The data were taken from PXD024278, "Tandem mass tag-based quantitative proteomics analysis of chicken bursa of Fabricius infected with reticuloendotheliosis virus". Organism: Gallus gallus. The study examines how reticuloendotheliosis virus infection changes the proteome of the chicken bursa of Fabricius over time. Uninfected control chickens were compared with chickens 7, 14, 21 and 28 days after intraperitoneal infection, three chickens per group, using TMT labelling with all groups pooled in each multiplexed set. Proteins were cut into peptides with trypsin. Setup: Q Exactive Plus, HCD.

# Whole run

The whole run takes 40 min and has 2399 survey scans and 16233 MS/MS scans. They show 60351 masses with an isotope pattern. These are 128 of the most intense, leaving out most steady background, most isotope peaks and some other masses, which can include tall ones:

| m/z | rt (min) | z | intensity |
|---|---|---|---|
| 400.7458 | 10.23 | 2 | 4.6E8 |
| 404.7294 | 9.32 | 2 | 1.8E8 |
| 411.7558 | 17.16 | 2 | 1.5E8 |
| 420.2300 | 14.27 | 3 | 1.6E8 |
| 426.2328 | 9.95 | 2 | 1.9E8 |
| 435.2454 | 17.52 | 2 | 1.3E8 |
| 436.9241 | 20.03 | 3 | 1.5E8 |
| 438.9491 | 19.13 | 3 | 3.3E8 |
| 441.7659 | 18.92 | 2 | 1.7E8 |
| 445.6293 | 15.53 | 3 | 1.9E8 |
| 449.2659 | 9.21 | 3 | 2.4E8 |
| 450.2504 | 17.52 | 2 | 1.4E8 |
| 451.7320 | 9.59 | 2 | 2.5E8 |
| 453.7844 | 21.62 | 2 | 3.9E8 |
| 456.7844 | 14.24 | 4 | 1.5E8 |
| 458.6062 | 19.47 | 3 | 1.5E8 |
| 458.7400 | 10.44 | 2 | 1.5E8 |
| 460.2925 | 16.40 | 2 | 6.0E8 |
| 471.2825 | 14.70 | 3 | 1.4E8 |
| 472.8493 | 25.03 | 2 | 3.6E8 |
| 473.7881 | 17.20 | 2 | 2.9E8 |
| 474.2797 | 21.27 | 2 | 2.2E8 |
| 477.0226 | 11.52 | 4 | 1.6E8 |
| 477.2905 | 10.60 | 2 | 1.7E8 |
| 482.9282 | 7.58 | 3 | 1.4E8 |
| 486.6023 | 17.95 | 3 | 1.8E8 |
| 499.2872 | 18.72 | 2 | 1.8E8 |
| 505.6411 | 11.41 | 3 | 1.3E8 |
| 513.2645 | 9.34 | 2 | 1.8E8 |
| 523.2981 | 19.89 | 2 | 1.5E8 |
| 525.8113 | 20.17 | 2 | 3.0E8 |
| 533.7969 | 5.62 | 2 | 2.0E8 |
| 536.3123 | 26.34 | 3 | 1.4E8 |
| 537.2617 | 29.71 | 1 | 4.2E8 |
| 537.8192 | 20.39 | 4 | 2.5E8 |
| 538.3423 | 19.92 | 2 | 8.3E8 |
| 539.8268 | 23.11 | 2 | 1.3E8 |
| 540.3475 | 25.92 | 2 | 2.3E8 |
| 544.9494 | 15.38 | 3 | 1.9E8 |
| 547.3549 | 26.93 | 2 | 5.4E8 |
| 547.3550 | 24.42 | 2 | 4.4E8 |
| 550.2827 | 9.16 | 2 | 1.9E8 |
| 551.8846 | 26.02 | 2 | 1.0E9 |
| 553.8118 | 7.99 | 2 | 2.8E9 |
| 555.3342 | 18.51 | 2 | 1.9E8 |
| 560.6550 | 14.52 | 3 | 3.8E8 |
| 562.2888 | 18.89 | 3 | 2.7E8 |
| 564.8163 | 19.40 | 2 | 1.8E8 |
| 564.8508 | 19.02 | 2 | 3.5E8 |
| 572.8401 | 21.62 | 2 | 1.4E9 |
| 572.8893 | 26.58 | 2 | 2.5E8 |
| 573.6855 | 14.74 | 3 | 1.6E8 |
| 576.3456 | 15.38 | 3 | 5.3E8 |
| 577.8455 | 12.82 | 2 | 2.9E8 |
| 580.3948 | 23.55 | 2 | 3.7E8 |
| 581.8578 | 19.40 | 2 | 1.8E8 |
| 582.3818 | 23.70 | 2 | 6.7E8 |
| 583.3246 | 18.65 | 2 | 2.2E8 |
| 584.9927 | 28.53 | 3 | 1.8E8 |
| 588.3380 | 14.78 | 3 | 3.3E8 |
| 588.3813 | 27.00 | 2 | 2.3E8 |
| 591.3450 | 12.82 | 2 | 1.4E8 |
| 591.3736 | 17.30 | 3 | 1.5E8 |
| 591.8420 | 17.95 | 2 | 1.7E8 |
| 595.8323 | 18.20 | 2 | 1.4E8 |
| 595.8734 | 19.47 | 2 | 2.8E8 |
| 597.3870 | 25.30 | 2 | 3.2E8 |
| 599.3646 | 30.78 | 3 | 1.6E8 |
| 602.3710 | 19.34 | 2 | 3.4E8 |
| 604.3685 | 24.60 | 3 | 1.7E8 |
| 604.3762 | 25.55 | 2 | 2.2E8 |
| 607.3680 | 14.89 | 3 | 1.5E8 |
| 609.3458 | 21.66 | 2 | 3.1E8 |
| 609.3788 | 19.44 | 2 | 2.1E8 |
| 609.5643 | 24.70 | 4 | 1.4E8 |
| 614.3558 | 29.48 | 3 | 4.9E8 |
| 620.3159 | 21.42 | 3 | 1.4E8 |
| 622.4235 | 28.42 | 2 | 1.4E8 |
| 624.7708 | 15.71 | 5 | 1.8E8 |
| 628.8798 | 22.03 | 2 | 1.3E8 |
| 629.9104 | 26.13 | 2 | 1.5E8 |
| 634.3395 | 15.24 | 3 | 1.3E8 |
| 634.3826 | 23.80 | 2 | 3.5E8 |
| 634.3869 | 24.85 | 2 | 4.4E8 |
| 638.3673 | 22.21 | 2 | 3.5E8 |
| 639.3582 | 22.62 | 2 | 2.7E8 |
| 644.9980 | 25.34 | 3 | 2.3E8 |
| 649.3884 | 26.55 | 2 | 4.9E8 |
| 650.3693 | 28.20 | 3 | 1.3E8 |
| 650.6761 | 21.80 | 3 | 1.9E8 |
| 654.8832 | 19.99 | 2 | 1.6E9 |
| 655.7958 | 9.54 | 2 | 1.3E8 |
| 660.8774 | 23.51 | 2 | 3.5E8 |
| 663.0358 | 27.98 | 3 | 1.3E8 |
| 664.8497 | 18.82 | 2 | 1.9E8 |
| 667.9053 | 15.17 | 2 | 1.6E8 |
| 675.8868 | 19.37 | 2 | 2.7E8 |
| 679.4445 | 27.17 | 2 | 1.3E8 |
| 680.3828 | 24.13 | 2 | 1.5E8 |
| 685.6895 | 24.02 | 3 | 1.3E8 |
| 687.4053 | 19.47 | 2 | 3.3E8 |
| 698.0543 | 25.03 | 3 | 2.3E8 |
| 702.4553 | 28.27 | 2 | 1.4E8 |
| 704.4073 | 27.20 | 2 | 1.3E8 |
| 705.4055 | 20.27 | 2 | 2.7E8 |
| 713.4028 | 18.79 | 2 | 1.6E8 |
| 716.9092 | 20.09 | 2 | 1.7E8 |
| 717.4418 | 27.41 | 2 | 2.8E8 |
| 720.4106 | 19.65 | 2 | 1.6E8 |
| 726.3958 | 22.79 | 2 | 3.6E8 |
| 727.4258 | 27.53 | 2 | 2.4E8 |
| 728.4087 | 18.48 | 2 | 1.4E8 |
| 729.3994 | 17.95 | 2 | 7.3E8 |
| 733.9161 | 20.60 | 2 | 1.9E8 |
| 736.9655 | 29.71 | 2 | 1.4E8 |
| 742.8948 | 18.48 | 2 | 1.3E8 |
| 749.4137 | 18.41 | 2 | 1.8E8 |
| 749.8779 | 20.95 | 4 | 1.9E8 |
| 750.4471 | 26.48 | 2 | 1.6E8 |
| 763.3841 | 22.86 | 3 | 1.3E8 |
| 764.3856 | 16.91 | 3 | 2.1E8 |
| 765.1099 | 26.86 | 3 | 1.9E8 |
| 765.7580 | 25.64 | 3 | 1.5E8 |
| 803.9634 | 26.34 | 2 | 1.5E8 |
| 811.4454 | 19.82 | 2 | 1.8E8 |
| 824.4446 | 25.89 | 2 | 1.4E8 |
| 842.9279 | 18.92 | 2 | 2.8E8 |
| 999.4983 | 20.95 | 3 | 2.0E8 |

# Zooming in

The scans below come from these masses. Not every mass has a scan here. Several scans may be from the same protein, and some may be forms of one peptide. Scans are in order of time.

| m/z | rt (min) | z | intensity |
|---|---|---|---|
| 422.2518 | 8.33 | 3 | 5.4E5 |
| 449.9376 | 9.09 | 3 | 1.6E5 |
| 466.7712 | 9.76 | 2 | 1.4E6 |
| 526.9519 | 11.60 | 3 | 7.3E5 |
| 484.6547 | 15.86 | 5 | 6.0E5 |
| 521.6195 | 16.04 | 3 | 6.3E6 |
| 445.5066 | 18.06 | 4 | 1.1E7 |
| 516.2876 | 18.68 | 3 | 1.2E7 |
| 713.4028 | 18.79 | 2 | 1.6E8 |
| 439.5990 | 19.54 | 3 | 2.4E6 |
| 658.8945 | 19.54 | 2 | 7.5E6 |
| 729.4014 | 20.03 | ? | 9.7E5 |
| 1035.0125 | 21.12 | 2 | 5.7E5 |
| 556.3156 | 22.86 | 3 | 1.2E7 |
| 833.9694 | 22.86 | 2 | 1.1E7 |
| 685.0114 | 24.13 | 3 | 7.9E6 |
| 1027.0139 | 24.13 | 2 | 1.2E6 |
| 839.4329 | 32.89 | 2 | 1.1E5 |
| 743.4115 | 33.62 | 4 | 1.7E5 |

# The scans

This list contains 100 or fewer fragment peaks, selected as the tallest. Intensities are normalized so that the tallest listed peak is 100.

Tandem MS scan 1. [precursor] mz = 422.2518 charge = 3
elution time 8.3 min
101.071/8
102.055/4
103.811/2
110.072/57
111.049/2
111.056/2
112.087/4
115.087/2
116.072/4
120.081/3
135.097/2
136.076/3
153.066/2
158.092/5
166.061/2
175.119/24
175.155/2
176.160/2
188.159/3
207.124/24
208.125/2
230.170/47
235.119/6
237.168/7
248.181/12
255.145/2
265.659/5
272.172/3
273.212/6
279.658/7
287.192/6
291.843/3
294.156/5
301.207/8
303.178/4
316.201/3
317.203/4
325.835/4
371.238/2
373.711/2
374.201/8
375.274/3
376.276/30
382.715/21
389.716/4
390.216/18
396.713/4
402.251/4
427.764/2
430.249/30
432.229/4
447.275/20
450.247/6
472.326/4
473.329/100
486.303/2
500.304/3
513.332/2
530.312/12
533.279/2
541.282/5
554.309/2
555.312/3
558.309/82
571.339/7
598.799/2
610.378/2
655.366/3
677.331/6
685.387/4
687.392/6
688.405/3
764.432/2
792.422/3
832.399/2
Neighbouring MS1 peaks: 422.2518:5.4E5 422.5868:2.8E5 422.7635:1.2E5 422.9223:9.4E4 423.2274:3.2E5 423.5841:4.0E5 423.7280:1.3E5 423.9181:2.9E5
Matched peaks: 101.071 is immonium Q, 102.055 is immonium E, 110.072 is immonium H, 207.124 is internal-PH-CO, 208.125 is internal-PH-CO 13C, 230.170 is cleaved tag, 235.119 is internal-PH, 237.168 is y2++, 273.212 is a1, 301.207 is b1, 376.276 is y1, 396.713 is b5++, 402.251 is a2, 430.249 is b2, 473.329 is y2, 530.312 is a3, 541.282 is b3-NH3, 558.309 is b3, 655.366 is b4, 792.422 is b5
Proposed peptide: [+229.1629]-AEQPHPK[+229.1629]
Est. probability: 0.98
Close rivals: none close
Protein: Junctophilin (JPH2, A0A8V0ZW85)

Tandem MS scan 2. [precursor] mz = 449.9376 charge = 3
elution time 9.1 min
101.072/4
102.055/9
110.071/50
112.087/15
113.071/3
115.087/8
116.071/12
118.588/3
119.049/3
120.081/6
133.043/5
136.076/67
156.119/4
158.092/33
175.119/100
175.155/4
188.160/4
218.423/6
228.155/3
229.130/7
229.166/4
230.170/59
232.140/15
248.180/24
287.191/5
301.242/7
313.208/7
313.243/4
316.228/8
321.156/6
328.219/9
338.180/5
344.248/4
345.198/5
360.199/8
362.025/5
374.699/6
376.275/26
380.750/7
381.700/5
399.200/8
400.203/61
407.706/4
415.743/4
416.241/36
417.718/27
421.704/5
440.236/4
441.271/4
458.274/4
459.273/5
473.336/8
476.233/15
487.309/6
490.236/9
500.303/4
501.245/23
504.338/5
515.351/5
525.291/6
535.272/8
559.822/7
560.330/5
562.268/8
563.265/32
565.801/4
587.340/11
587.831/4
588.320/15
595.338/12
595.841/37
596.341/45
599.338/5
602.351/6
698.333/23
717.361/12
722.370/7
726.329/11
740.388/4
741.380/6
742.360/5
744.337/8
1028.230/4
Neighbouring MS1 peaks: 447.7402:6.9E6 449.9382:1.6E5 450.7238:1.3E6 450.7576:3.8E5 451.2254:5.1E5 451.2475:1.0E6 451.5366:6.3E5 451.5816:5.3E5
Matched peaks: 102.055 is immonium E, 112.087 is immonium R-NH3, 158.092 is y1-NH3, 175.119 is y1, 230.170 is cleaved tag, 287.191 is b1, 316.228 is y3++, 380.750 is y4++, 441.271 is b3-H2O, 459.273 is b3, 515.351 is y2-NH3, 587.340 is b7++, 588.320 is b4, 717.361 is b5
Proposed peptide: [+229.1629]-GATEEVK[+229.1629]R
Est. probability: 0.50
Close rivals: none close
Protein: Dual specificity protein kinase TTK (TTK, A0A8V0XCY6), if the peptide is right

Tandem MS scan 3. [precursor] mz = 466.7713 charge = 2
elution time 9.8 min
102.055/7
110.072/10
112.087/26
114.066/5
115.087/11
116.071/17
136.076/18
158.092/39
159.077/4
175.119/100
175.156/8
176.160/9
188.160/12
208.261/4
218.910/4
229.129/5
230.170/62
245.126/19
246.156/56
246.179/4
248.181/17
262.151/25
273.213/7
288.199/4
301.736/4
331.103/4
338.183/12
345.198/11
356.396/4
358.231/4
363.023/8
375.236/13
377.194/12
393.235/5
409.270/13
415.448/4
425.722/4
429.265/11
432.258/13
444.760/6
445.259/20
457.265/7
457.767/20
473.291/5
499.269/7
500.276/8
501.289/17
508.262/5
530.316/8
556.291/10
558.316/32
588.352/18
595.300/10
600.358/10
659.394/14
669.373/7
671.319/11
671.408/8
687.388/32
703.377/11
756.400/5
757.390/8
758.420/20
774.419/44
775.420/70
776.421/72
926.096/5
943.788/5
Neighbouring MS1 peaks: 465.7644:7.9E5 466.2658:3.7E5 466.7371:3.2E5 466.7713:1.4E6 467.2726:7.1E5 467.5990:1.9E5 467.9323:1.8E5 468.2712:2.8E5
Matched peaks: 112.087 is immonium R-NH3, 158.092 is y1-NH3, 175.119 is y1, 229.129 is y2-NH3, 230.170 is cleaved tag, 246.156 is y2, 345.198 is b1, 432.258 is y4, 457.767 is precursor-H2O++, 473.291 is a3, 501.289 is b3, 588.352 is y6, 600.358 is b4, 659.394 is a5, 669.373 is b5-H2O, 687.388 is b5, 758.420 is b6
Proposed peptide: [+229.1629]-DGVVSAR
Est. probability: 0.50
Close rivals: none close
Protein: Proline dehydrogenase (PRODH, F1NRZ9), if the peptide is right

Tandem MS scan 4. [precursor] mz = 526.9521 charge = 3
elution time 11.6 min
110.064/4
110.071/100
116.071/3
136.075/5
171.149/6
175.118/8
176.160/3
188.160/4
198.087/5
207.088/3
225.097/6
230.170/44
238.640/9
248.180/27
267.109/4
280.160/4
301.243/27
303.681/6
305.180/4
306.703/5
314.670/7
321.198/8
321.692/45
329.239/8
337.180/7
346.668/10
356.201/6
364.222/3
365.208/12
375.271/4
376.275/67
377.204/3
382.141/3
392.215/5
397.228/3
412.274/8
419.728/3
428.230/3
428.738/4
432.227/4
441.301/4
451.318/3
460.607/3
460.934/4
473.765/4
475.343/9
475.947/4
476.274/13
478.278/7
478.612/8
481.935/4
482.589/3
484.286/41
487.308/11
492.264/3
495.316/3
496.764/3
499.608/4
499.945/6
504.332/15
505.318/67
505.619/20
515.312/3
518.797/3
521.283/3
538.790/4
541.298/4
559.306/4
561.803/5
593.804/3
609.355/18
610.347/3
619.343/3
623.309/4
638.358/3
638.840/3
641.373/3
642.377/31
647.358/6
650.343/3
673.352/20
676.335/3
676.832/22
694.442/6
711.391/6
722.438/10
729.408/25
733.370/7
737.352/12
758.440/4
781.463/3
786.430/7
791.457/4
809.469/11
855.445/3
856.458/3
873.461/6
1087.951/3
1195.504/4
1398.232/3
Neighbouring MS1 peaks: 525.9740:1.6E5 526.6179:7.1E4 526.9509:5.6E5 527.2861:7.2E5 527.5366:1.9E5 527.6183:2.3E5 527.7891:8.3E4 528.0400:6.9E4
Matched peaks: 110.071 is immonium H, 207.088 is internal-SH-H2O, 225.097 is internal-SH, 230.170 is cleaved tag, 267.109 is internal-HE, 301.243 is a1, 321.692 is y3++, 329.239 is b1, 356.201 is y4-H2O++, 365.208 is y4++, 376.275 is y1, 412.274 is b2-CH4SO, 476.274 is b2, 487.308 is y2-H2O, 505.318 is y2, 505.619 is precursor-CH4SO+++, 623.309 is b3, 642.377 is y3, 673.352 is b4-CH4SO, 729.408 is y4, 737.352 is b4
Proposed peptide: [+229.1629]-VM[+15.9949]M[+15.9949]NLSHEK[+229.1629]
Est. probability: 0.99
Close rivals: none close
Protein: Tyrosine-protein kinase BTK (BTK, Q8JH64)

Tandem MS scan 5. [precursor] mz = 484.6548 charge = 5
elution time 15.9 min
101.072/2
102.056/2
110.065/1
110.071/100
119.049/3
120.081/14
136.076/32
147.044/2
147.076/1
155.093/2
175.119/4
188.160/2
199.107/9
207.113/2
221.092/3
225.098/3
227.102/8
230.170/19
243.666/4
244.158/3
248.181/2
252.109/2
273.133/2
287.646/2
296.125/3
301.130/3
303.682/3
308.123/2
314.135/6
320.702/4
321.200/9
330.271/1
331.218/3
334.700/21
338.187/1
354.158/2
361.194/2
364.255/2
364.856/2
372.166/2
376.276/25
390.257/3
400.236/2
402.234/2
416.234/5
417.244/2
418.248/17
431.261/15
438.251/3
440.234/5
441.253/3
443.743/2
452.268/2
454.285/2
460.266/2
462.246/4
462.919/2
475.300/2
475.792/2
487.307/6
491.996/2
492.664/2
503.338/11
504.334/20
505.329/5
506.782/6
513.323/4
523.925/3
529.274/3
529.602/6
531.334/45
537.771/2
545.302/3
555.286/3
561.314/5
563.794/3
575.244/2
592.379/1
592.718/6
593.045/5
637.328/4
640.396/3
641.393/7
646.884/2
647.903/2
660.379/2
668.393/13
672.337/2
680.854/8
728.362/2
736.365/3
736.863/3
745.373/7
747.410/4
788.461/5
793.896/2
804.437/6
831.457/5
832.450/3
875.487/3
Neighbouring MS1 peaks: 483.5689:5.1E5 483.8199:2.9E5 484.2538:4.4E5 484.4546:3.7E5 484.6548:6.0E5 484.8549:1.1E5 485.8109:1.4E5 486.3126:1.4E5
Matched peaks: 101.072 is immonium Q, 102.056 is immonium E, 110.071 is immonium H, 120.081 is immonium F, 136.076 is immonium Y, 199.107 is internal-PE-CO, 225.098 is internal-HS, 227.102 is internal-PE, 230.170 is cleaved tag, 244.158 is y2-NH3++, 252.109 is internal-NH, 273.133 is internal-HY-CO, 296.125 is internal-PES-H2O, 301.130 is internal-HY, 314.135 is internal-PES, 321.200 is y3++, 331.218 is b1, 334.700 is b4++, 338.187 is y6+++, 354.158 is internal-HSF-H2O, 372.166 is internal-HSF, 376.276 is y1, 390.257 is a2, 400.236 is b2-H2O, 416.234 is b5++, 418.248 is b2, 438.251 is y5++, 487.307 is y2-NH3, 503.338 is a3, 504.334 is y2, 506.782 is y6++, 513.323 is b3-H2O, 529.274 is b7++, 529.602 is y11+++, 531.334 is b3, 555.286 is y7-NH3++, 563.794 is y7++, 575.244 is internal-PESFN, 637.328 is y8++, 640.396 is a4, 641.393 is y3, 668.393 is b4, 672.337 is y9-NH3++, 680.854 is y9++, 736.365 is y10-H2O++, 736.863 is y10-NH3++, 745.373 is y10++, 788.461 is y4, 793.896 is y11++, 831.457 is b5, 875.487 is y5
Proposed peptide: [+229.1629]-TSLHYPESFNHSFHQK[+229.1629] isolated at M+2
Est. probability: 0.99
Close rivals: none close
Protein: Trafficking protein particle complex subunit 8 (TRAPPC8, A0A8V0XGW0)

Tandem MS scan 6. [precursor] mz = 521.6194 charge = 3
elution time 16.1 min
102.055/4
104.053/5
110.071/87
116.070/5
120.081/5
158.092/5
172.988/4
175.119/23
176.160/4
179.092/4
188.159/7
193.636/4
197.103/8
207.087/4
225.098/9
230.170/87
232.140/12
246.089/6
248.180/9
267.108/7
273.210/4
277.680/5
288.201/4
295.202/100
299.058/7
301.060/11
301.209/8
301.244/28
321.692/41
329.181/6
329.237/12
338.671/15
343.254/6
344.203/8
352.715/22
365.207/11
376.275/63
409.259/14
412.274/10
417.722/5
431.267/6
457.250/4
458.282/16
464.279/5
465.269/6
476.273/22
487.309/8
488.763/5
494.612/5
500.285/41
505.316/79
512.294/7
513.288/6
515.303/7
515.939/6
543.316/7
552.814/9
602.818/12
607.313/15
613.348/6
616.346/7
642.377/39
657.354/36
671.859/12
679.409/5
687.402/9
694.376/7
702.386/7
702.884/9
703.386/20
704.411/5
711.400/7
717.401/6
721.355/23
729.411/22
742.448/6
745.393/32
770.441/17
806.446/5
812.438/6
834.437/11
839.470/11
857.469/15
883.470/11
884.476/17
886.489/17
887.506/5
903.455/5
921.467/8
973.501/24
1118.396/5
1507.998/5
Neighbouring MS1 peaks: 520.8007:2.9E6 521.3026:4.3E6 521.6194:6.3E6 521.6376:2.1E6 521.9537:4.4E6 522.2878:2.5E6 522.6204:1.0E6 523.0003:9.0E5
Relative to scan 4, the neutral mass is about 16.00 Da lighter. The peaks in common include that scan's b1, b2, y1, y2, y3, y3++, y4 and y4++. Moved by the same mass: that scan's b3 to 607.313, b4 to 721.355.
Matched peaks: 102.055 is immonium E, 104.053 is immonium M, 110.071 is immonium H, 230.170 is cleaved tag, 301.244 is a1, 321.692 is y3++, 329.237 is b1, 365.207 is y4++, 376.275 is y1, 412.274 is b2-CH4SO, 476.273 is b2, 487.309 is y2-H2O, 500.285 is precursor-CH4SO+++, 505.316 is y2, 515.939 is precursor-NH3+++, 543.316 is b3-CH4SO, 607.313 is b3, 642.377 is y3, 657.354 is b4-CH4SO, 711.400 is y4-H2O, 721.355 is b4, 729.411 is y4, 770.441 is b5-CH4SO, 806.446 is a5, 834.437 is b5, 857.469 is b6-CH4SO, 903.455 is b6-H2O, 921.467 is b6
Proposed peptide: [+229.1629]-VM[+15.9949]MNLSHEK[+229.1629]
Est. probability: 0.98
Close rivals: none close
Protein: Tyrosine-protein kinase BTK (BTK, Q8JH64)

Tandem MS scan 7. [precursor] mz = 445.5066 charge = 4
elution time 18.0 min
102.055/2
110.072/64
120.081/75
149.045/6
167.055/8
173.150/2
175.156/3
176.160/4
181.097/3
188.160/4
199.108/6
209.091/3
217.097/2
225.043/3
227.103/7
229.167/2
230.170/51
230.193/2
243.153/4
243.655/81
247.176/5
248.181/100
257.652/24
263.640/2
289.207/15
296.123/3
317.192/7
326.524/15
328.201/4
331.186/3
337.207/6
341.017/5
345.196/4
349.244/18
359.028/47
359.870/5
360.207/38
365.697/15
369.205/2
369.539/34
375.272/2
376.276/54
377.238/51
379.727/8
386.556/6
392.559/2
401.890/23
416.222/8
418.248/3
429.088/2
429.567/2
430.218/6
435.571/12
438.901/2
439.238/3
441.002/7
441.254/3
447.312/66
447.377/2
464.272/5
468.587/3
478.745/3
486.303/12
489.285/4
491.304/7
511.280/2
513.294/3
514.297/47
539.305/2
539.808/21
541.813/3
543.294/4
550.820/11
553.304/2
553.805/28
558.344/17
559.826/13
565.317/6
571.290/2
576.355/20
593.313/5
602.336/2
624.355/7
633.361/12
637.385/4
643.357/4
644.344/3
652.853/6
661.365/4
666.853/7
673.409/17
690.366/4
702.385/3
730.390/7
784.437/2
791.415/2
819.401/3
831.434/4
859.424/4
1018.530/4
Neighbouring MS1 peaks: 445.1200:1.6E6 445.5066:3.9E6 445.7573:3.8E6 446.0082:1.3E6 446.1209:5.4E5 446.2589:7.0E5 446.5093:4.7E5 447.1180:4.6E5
Matched peaks: 102.055 is immonium E, 230.170 is cleaved tag, 289.207 is a1, 328.201 is y4-H2O++, 337.207 is y4++, 376.276 is y1, 441.002 is precursor-H2O++++, 441.254 is precursor-NH3++++, 447.312 is y2, 558.344 is y3-H2O, 576.355 is y3, 673.409 is y4
Proposed peptide: [+229.1629]-SPAPSPAATPPEAK[+229.1629]
Est. probability: 0.75
Close rivals: none close
Protein: Junctophilin (JPH2, A0A8V0ZW85), if the peptide is right

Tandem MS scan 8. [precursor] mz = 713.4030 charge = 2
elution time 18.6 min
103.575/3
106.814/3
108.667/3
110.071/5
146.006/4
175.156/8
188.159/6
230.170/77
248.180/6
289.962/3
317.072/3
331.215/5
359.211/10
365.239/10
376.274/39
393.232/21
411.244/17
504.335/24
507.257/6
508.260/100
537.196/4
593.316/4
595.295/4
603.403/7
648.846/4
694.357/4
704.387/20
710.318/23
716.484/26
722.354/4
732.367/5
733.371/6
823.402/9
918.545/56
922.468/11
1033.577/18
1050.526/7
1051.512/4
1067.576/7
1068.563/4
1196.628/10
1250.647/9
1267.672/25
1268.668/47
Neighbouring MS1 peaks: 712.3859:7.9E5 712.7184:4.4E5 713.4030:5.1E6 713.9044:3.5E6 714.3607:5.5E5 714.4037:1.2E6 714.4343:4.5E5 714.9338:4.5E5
Matched peaks: 230.170 is cleaved tag, 365.239 is a1, 376.274 is y1, 393.232 is b1, 504.335 is y2, 508.260 is b2, 595.295 is b3, 603.403 is y3, 710.318 is b4, 716.484 is y4, 823.402 is b5, 918.545 is y6, 922.468 is b6, 1033.577 is y7, 1050.526 is b7
Proposed peptide: [+229.1629]-YN[+0.9840]SDLVQK[+229.1629]
Est. probability: 0.99
Close rivals: none close
Protein: Tyrosine-protein kinase BTK (BTK, Q8JH64)

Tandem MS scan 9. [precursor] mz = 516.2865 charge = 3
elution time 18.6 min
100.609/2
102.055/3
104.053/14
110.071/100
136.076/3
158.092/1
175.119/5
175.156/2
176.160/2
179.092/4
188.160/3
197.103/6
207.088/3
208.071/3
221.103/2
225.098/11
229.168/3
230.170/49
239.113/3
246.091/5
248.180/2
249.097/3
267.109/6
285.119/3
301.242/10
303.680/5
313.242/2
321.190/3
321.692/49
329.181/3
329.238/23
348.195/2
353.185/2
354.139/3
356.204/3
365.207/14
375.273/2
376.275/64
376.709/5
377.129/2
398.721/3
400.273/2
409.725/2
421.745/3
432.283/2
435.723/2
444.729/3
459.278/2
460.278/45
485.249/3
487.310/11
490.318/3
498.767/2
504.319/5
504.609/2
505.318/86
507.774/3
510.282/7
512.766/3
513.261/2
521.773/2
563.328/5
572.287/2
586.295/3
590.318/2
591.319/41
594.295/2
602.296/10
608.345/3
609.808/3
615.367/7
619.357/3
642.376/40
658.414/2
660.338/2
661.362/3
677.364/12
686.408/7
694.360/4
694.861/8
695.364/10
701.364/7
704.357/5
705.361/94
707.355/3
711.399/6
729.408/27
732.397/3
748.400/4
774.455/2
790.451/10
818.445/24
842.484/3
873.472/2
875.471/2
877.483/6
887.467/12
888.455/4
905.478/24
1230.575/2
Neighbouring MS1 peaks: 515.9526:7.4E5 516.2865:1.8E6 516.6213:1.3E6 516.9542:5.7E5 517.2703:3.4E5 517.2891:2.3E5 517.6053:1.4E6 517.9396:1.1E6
Compared with scan 6, the neutral mass is about 16.00 Da lighter. Shared peaks include scan 6's b1, y1, y2, y3, y3++, y4 and y4++. Moved by the same mass: scan 6's b2 to 460.278, b3 to 591.319, b4 to 705.361, b5 to 818.445, b6 to 905.478.
Matched peaks: 102.055 is immonium E, 104.053 is immonium M, 110.071 is immonium H, 197.103 is internal-SH-CO, 207.088 is internal-SH-H2O, 225.098 is internal-SH, 230.170 is cleaved tag, 239.113 is internal-HE-CO, 246.091 is internal-MN, 249.097 is internal-HE-H2O, 267.109 is internal-HE, 301.242 is a1, 321.692 is y3++, 329.238 is b1, 354.139 is internal-SHE, 356.204 is y4-H2O++, 365.207 is y4++, 376.275 is y1, 377.129 is internal-MMN, 432.283 is a2, 460.278 is b2, 487.310 is y2-H2O, 505.318 is y2, 510.282 is precursor-H2O+++, 512.766 is b7-H2O++, 513.261 is b7-NH3++, 521.773 is b7++, 563.328 is a3, 586.295 is b8++, 591.319 is b3, 609.808 is y8++, 642.376 is y3, 677.364 is a4, 705.361 is b4, 711.399 is y4-H2O, 729.408 is y4, 790.451 is a5, 818.445 is b5, 877.483 is a6, 887.467 is b6-H2O, 888.455 is b6-NH3, 905.478 is b6
Proposed peptide: [+229.1629]-VMMNLSHEK[+229.1629]
Est. probability: 0.99
Close rivals: none close
Protein: Tyrosine-protein kinase BTK (BTK, Q8JH64)

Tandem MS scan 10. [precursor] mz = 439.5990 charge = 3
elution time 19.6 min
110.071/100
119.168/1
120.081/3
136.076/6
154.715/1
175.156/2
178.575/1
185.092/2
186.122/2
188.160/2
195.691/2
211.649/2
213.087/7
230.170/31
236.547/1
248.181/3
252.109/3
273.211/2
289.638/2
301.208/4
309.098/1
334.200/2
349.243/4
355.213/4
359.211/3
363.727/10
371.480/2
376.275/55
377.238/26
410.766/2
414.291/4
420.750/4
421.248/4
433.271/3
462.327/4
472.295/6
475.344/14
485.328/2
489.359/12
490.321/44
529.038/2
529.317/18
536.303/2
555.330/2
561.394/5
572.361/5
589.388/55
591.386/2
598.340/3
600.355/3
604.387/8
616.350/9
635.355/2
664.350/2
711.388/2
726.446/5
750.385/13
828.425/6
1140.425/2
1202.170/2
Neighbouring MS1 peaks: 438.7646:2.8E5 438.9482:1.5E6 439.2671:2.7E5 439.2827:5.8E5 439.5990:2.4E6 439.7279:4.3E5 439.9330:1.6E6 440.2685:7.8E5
Matched peaks: 230.170 is cleaved tag, 273.211 is a1, 301.208 is b1, 376.275 is y1, 414.291 is b2, 489.359 is y2, 529.317 is b3, 598.340 is b4-H2O, 604.387 is y3, 616.350 is b4, 828.425 is b6
Proposed peptide: [+229.1629]-ALDSPDIK[+229.1629]
Est. probability: 0.98
Close rivals: none close
Protein: ATP-dependent RNA helicase DHX30 (DHX30, Q5ZI74)

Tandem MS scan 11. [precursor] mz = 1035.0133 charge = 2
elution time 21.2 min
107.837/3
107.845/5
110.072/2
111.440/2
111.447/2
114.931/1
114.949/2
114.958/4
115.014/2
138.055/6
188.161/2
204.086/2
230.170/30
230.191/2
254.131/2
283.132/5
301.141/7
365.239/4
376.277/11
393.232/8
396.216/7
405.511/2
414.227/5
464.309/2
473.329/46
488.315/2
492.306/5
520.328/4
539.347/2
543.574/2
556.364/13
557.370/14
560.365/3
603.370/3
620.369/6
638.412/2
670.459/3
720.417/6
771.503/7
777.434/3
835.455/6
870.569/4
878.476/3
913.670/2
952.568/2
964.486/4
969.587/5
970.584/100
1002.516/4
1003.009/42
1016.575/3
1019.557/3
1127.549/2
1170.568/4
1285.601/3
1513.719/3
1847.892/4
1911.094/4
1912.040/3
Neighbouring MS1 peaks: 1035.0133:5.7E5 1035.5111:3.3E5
Matched peaks: 230.170 is cleaved tag, 365.239 is a1, 376.277 is y1, 393.232 is b1, 464.309 is a2, 492.306 is b2, 520.328 is y3, 603.370 is y4-CH4SO, 720.417 is b4, 777.434 is y6-CH4SO, 835.455 is b5, 878.476 is y7-CH4SO, 964.486 is b6, 1003.009 is precursor-CH4SO++, 1127.549 is b7, 1513.719 is y12-CH4SO
Proposed peptide: [+229.1629]-YVLDDEYTSSM[+15.9949]GSK[+229.1629]
Est. probability: 0.90
Close rivals: none close
Protein: Tyrosine-protein kinase BTK (BTK, Q8JH64)

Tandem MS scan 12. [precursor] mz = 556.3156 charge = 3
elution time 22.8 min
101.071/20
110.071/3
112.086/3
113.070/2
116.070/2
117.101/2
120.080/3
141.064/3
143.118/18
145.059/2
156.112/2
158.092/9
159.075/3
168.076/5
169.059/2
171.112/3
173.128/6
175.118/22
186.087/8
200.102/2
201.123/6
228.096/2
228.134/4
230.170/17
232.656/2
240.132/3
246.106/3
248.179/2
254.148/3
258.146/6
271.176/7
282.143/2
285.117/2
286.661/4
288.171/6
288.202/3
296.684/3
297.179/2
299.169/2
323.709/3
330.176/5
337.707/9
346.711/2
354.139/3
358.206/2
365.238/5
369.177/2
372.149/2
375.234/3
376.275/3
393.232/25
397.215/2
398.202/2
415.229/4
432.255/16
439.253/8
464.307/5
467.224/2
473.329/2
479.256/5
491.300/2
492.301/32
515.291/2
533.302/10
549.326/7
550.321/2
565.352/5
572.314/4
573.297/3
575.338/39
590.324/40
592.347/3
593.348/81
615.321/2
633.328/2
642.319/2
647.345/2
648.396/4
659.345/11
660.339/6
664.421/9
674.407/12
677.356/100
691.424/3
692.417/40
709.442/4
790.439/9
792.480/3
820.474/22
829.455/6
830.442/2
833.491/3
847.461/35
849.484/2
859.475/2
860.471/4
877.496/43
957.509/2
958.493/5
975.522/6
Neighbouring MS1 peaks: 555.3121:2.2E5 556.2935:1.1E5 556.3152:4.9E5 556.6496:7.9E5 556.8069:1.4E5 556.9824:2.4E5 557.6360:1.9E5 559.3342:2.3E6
Matched peaks: 101.071 is immonium Q, 112.086 is immonium R-NH3, 141.064 is internal-GT-H2O, 143.118 is internal-GI-CO, 145.059 is internal-SG, 158.092 is y1-NH3, 159.075 is internal-GT, 171.112 is internal-GI, 173.128 is internal-VT-CO, 175.118 is y1, 186.087 is internal-QG, 201.123 is internal-VT, 228.096 is internal-SGT-H2O, 228.134 is internal-VQ, 230.170 is cleaved tag, 246.106 is internal-SGT, 258.146 is y5-H2O++, 271.176 is y2-NH3, 286.661 is y6-H2O++, 288.202 is y2, 299.169 is internal-QGI, 330.176 is y7-H2O++, 358.206 is y3-NH3, 365.238 is a1, 375.234 is y3, 393.232 is b1, 415.229 is y4-NH3, 432.255 is y4, 464.307 is a2, 479.256 is y10-H2O++, 492.301 is b2, 515.291 is y5-H2O, 533.302 is y5, 565.352 is a3, 572.314 is y6-H2O, 573.297 is y6-NH3, 575.338 is b3-H2O, 590.324 is y6, 593.348 is b3, 659.345 is y7-H2O, 664.421 is a4, 674.407 is b4-H2O, 677.356 is y7, 692.417 is b4, 790.439 is y8, 792.480 is a5, 820.474 is b5, 829.455 is y9-H2O, 830.442 is y9-NH3, 847.461 is y9, 860.471 is b6-NH3, 877.496 is b6, 957.509 is y10-H2O, 958.493 is y10-NH3, 975.522 is y10
Proposed peptide: [+229.1629]-YVTVQGISGTGSLR
Est. probability: 0.99
Close rivals: none close
Protein: Aspartate aminotransferase, mitochondrial (GOT2, P00508)

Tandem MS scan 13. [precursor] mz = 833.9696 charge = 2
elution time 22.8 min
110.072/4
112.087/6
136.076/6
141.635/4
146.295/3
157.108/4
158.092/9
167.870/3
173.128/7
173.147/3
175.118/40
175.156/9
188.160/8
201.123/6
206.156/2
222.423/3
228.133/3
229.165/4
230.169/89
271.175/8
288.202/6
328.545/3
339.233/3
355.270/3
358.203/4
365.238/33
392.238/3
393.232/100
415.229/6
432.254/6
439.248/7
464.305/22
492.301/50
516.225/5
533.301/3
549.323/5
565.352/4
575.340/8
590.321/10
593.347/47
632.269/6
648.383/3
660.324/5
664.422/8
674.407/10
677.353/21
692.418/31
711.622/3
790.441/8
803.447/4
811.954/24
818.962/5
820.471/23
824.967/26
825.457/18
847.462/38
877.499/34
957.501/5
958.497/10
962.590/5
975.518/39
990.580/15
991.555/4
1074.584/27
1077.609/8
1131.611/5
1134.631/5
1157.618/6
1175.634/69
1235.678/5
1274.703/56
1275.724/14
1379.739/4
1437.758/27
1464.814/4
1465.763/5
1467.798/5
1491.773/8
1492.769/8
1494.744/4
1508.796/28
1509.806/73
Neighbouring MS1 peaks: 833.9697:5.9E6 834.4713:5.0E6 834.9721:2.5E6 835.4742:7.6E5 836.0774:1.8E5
The same neutral mass as scan 12, at another charge and at about the same time. Shared peaks include scan 12's y2, y4, y5, y6, y7, y8, y9 and y10.
Matched peaks: 112.087 is immonium R-NH3, 136.076 is immonium Y, 157.108 is y1-H2O, 158.092 is y1-NH3, 173.128 is internal-VT-CO, 175.118 is y1, 201.123 is internal-VT, 228.133 is internal-VQ, 230.169 is cleaved tag, 271.175 is y2-NH3, 288.202 is y2, 358.203 is y3-NH3, 365.238 is a1, 393.232 is b1, 415.229 is y4-NH3, 432.254 is y4, 464.305 is a2, 492.301 is b2, 533.301 is y5, 565.352 is a3, 575.340 is b3-H2O, 590.321 is y6, 593.347 is b3, 660.324 is y7-NH3, 664.422 is a4, 674.407 is b4-H2O, 677.353 is y7, 692.418 is b4, 790.441 is y8, 803.447 is b5-NH3, 820.471 is b5, 824.967 is precursor-H2O++, 825.457 is precursor-NH3++, 847.462 is y9, 877.499 is b6, 957.501 is y10-H2O, 958.497 is y10-NH3, 962.590 is a7, 975.518 is y10, 990.580 is b7, 1074.584 is y11, 1077.609 is b8, 1134.631 is b9, 1157.618 is y12-H2O, 1175.634 is y12, 1235.678 is b10, 1274.703 is y13, 1379.739 is b12
Proposed peptide: [+229.1629]-YVTVQGISGTGSLR
Est. probability: 0.99
Close rivals: none close
Protein: Aspartate aminotransferase, mitochondrial (GOT2, P00508)

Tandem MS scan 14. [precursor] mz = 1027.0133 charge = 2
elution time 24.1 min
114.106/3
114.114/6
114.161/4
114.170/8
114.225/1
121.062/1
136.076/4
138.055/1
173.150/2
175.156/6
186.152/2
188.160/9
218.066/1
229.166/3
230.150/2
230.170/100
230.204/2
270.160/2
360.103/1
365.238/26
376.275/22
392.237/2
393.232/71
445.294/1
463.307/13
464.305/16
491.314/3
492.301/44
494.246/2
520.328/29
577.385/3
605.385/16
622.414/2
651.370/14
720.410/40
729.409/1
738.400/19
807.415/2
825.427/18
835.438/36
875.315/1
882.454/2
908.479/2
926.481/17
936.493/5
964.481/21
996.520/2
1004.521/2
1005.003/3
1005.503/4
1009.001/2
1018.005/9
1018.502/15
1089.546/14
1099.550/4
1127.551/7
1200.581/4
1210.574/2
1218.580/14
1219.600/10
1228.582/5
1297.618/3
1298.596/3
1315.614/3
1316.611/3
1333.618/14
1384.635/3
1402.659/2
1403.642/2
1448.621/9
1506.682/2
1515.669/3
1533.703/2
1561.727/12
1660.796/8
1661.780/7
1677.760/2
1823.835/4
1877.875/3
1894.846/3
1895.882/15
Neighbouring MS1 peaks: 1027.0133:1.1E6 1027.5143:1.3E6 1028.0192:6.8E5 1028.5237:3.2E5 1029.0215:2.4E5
Against scan 11, this peptide measures about 16.00 Da lighter. Shared peaks include that scan's b1, b2, b4, b5, b6, b7, y1 and y3.
Matched peaks: 136.076 is immonium Y, 230.170 is cleaved tag, 360.103 is internal-DDE, 365.238 is a1, 376.275 is y1, 393.232 is b1, 445.294 is y2-H2O, 463.307 is y2, 464.305 is a2, 492.301 is b2, 520.328 is y3, 577.385 is a3, 605.385 is b3, 651.370 is y4, 720.410 is b4, 738.400 is y5, 807.415 is y6-H2O, 825.427 is y6, 835.438 is b5, 908.479 is y7-H2O, 926.481 is y7, 964.481 is b6, 1018.005 is precursor-H2O++, 1018.502 is precursor-NH3++, 1089.546 is y8, 1099.550 is a7, 1127.551 is b7, 1200.581 is y9-H2O, 1210.574 is b8-H2O, 1218.580 is y9, 1228.582 is b8, 1297.618 is b9-H2O, 1315.614 is b9, 1316.611 is b9 13C, 1333.618 is y10, 1384.635 is b10-H2O, 1402.659 is b10, 1448.621 is y11, 1515.669 is b11-H2O, 1533.703 is b11, 1561.727 is y12, 1660.796 is y13, 1677.760 is b13
Proposed peptide: [+229.1629]-YVLDDEYTSSMGSK[+229.1629]
Est. probability: 0.99
Close rivals: none close
Protein: Tyrosine-protein kinase BTK (BTK, Q8JH64)

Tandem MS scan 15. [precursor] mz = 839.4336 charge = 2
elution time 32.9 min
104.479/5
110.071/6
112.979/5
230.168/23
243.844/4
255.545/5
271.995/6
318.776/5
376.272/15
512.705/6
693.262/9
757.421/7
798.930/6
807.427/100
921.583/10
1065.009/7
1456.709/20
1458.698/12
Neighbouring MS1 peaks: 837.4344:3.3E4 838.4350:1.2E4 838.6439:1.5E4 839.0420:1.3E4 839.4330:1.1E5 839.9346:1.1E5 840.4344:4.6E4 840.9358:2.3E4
Matched peaks: none made
Proposed peptide: no peptide assigned

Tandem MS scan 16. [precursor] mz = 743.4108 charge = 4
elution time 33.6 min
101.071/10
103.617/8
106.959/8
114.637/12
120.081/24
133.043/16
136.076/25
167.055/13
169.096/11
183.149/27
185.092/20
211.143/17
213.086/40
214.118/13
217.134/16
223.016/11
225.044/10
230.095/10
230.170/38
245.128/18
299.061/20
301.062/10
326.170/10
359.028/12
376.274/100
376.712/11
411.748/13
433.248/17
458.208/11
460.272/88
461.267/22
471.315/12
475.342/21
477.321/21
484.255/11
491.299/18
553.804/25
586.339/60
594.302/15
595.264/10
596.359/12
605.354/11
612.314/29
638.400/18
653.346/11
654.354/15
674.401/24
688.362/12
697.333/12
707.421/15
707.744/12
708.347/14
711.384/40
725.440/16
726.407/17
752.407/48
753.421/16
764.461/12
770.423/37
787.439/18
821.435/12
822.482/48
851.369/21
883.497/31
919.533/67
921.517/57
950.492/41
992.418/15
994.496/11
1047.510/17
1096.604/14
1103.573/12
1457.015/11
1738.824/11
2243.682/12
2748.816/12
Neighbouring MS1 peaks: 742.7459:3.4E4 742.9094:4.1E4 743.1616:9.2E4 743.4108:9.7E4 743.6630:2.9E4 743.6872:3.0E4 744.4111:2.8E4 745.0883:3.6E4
Matched peaks: 101.071 is immonium Q, 133.043 is immonium C(cam), 136.076 is immonium Y, 230.170 is cleaved tag, 326.170 is internal-LPD, 376.274 is y1, 411.748 is y5++, 460.272 is y6++, 471.315 is b3, 475.342 is y2, 586.339 is b4, 638.400 is y3, 654.354 is y9++, 707.421 is y4-H2O, 725.440 is y4, 752.407 is b6-H2O, 770.423 is b6, 822.482 is y5, 883.497 is b7, 919.533 is y6, 1096.604 is b9
Proposed peptide: [+229.1629]-VAADPSIVNLGQGLPDIC[+57.0215]PPSYVK[+229.1629] isolated at M+2
Est. probability: 0.99
Close rivals: none close
Protein: Kynurenine--oxoglutarate transaminase 3 (KYAT3, A0A8V0ZT89)

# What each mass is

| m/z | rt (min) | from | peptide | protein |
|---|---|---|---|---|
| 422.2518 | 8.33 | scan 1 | [+229.1629]-AEQPHPK[+229.1629] | JPH2 |
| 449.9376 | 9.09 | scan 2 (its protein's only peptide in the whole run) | [+229.1629]-GATEEVK[+229.1629]R (uncertain) | TTK, if the peptide is right (rests on one peptide) |
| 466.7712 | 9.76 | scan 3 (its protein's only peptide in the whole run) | [+229.1629]-DGVVSAR (uncertain) | PRODH, if the peptide is right (rests on one peptide) |
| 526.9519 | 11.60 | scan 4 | [+229.1629]-VM[+15.9949]M[+15.9949]NLSHEK[+229.1629] | BTK |
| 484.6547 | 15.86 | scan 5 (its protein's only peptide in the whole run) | [+229.1629]-TSLHYPESFNHSFHQK[+229.1629] isolated at M+2 | TRAPPC8 (rests on one peptide) |
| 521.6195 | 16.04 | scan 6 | [+229.1629]-VM[+15.9949]MNLSHEK[+229.1629] | BTK |
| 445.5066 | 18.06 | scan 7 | [+229.1629]-SPAPSPAATPPEAK[+229.1629] (uncertain) | JPH2, if the peptide is right |
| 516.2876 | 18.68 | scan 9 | [+229.1629]-VMMNLSHEK[+229.1629] | BTK |
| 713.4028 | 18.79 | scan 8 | [+229.1629]-YN[+0.9840]SDLVQK[+229.1629] | BTK |
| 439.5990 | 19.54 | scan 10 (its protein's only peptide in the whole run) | [+229.1629]-ALDSPDIK[+229.1629] | DHX30 (rests on one peptide) |
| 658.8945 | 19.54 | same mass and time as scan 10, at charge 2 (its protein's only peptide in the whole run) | [+229.1629]-ALDSPDIK[+229.1629] | DHX30 (rests on one peptide) |
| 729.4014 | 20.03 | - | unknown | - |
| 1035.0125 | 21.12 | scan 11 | [+229.1629]-YVLDDEYTSSM[+15.9949]GSK[+229.1629] | BTK |
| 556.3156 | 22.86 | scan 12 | [+229.1629]-YVTVQGISGTGSLR | GOT2 |
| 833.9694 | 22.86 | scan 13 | [+229.1629]-YVTVQGISGTGSLR | GOT2 |
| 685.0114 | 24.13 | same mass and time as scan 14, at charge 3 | [+229.1629]-YVLDDEYTSSMGSK[+229.1629] | BTK |
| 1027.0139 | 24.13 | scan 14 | [+229.1629]-YVLDDEYTSSMGSK[+229.1629] | BTK |
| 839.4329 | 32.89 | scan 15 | unknown | - |
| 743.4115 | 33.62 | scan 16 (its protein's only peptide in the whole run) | [+229.1629]-VAADPSIVNLGQGLPDIC[+57.0215]PPSYVK[+229.1629] isolated at M+2 | KYAT3 (rests on one peptide) |

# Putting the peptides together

- Scans 4, 6, 8, 9, 11 and 14: 3 peptides of Tyrosine-protein kinase BTK (BTK, Q8JH64). These scans cover residues 133-140, 446-454 and 543-556 of its 657 residues.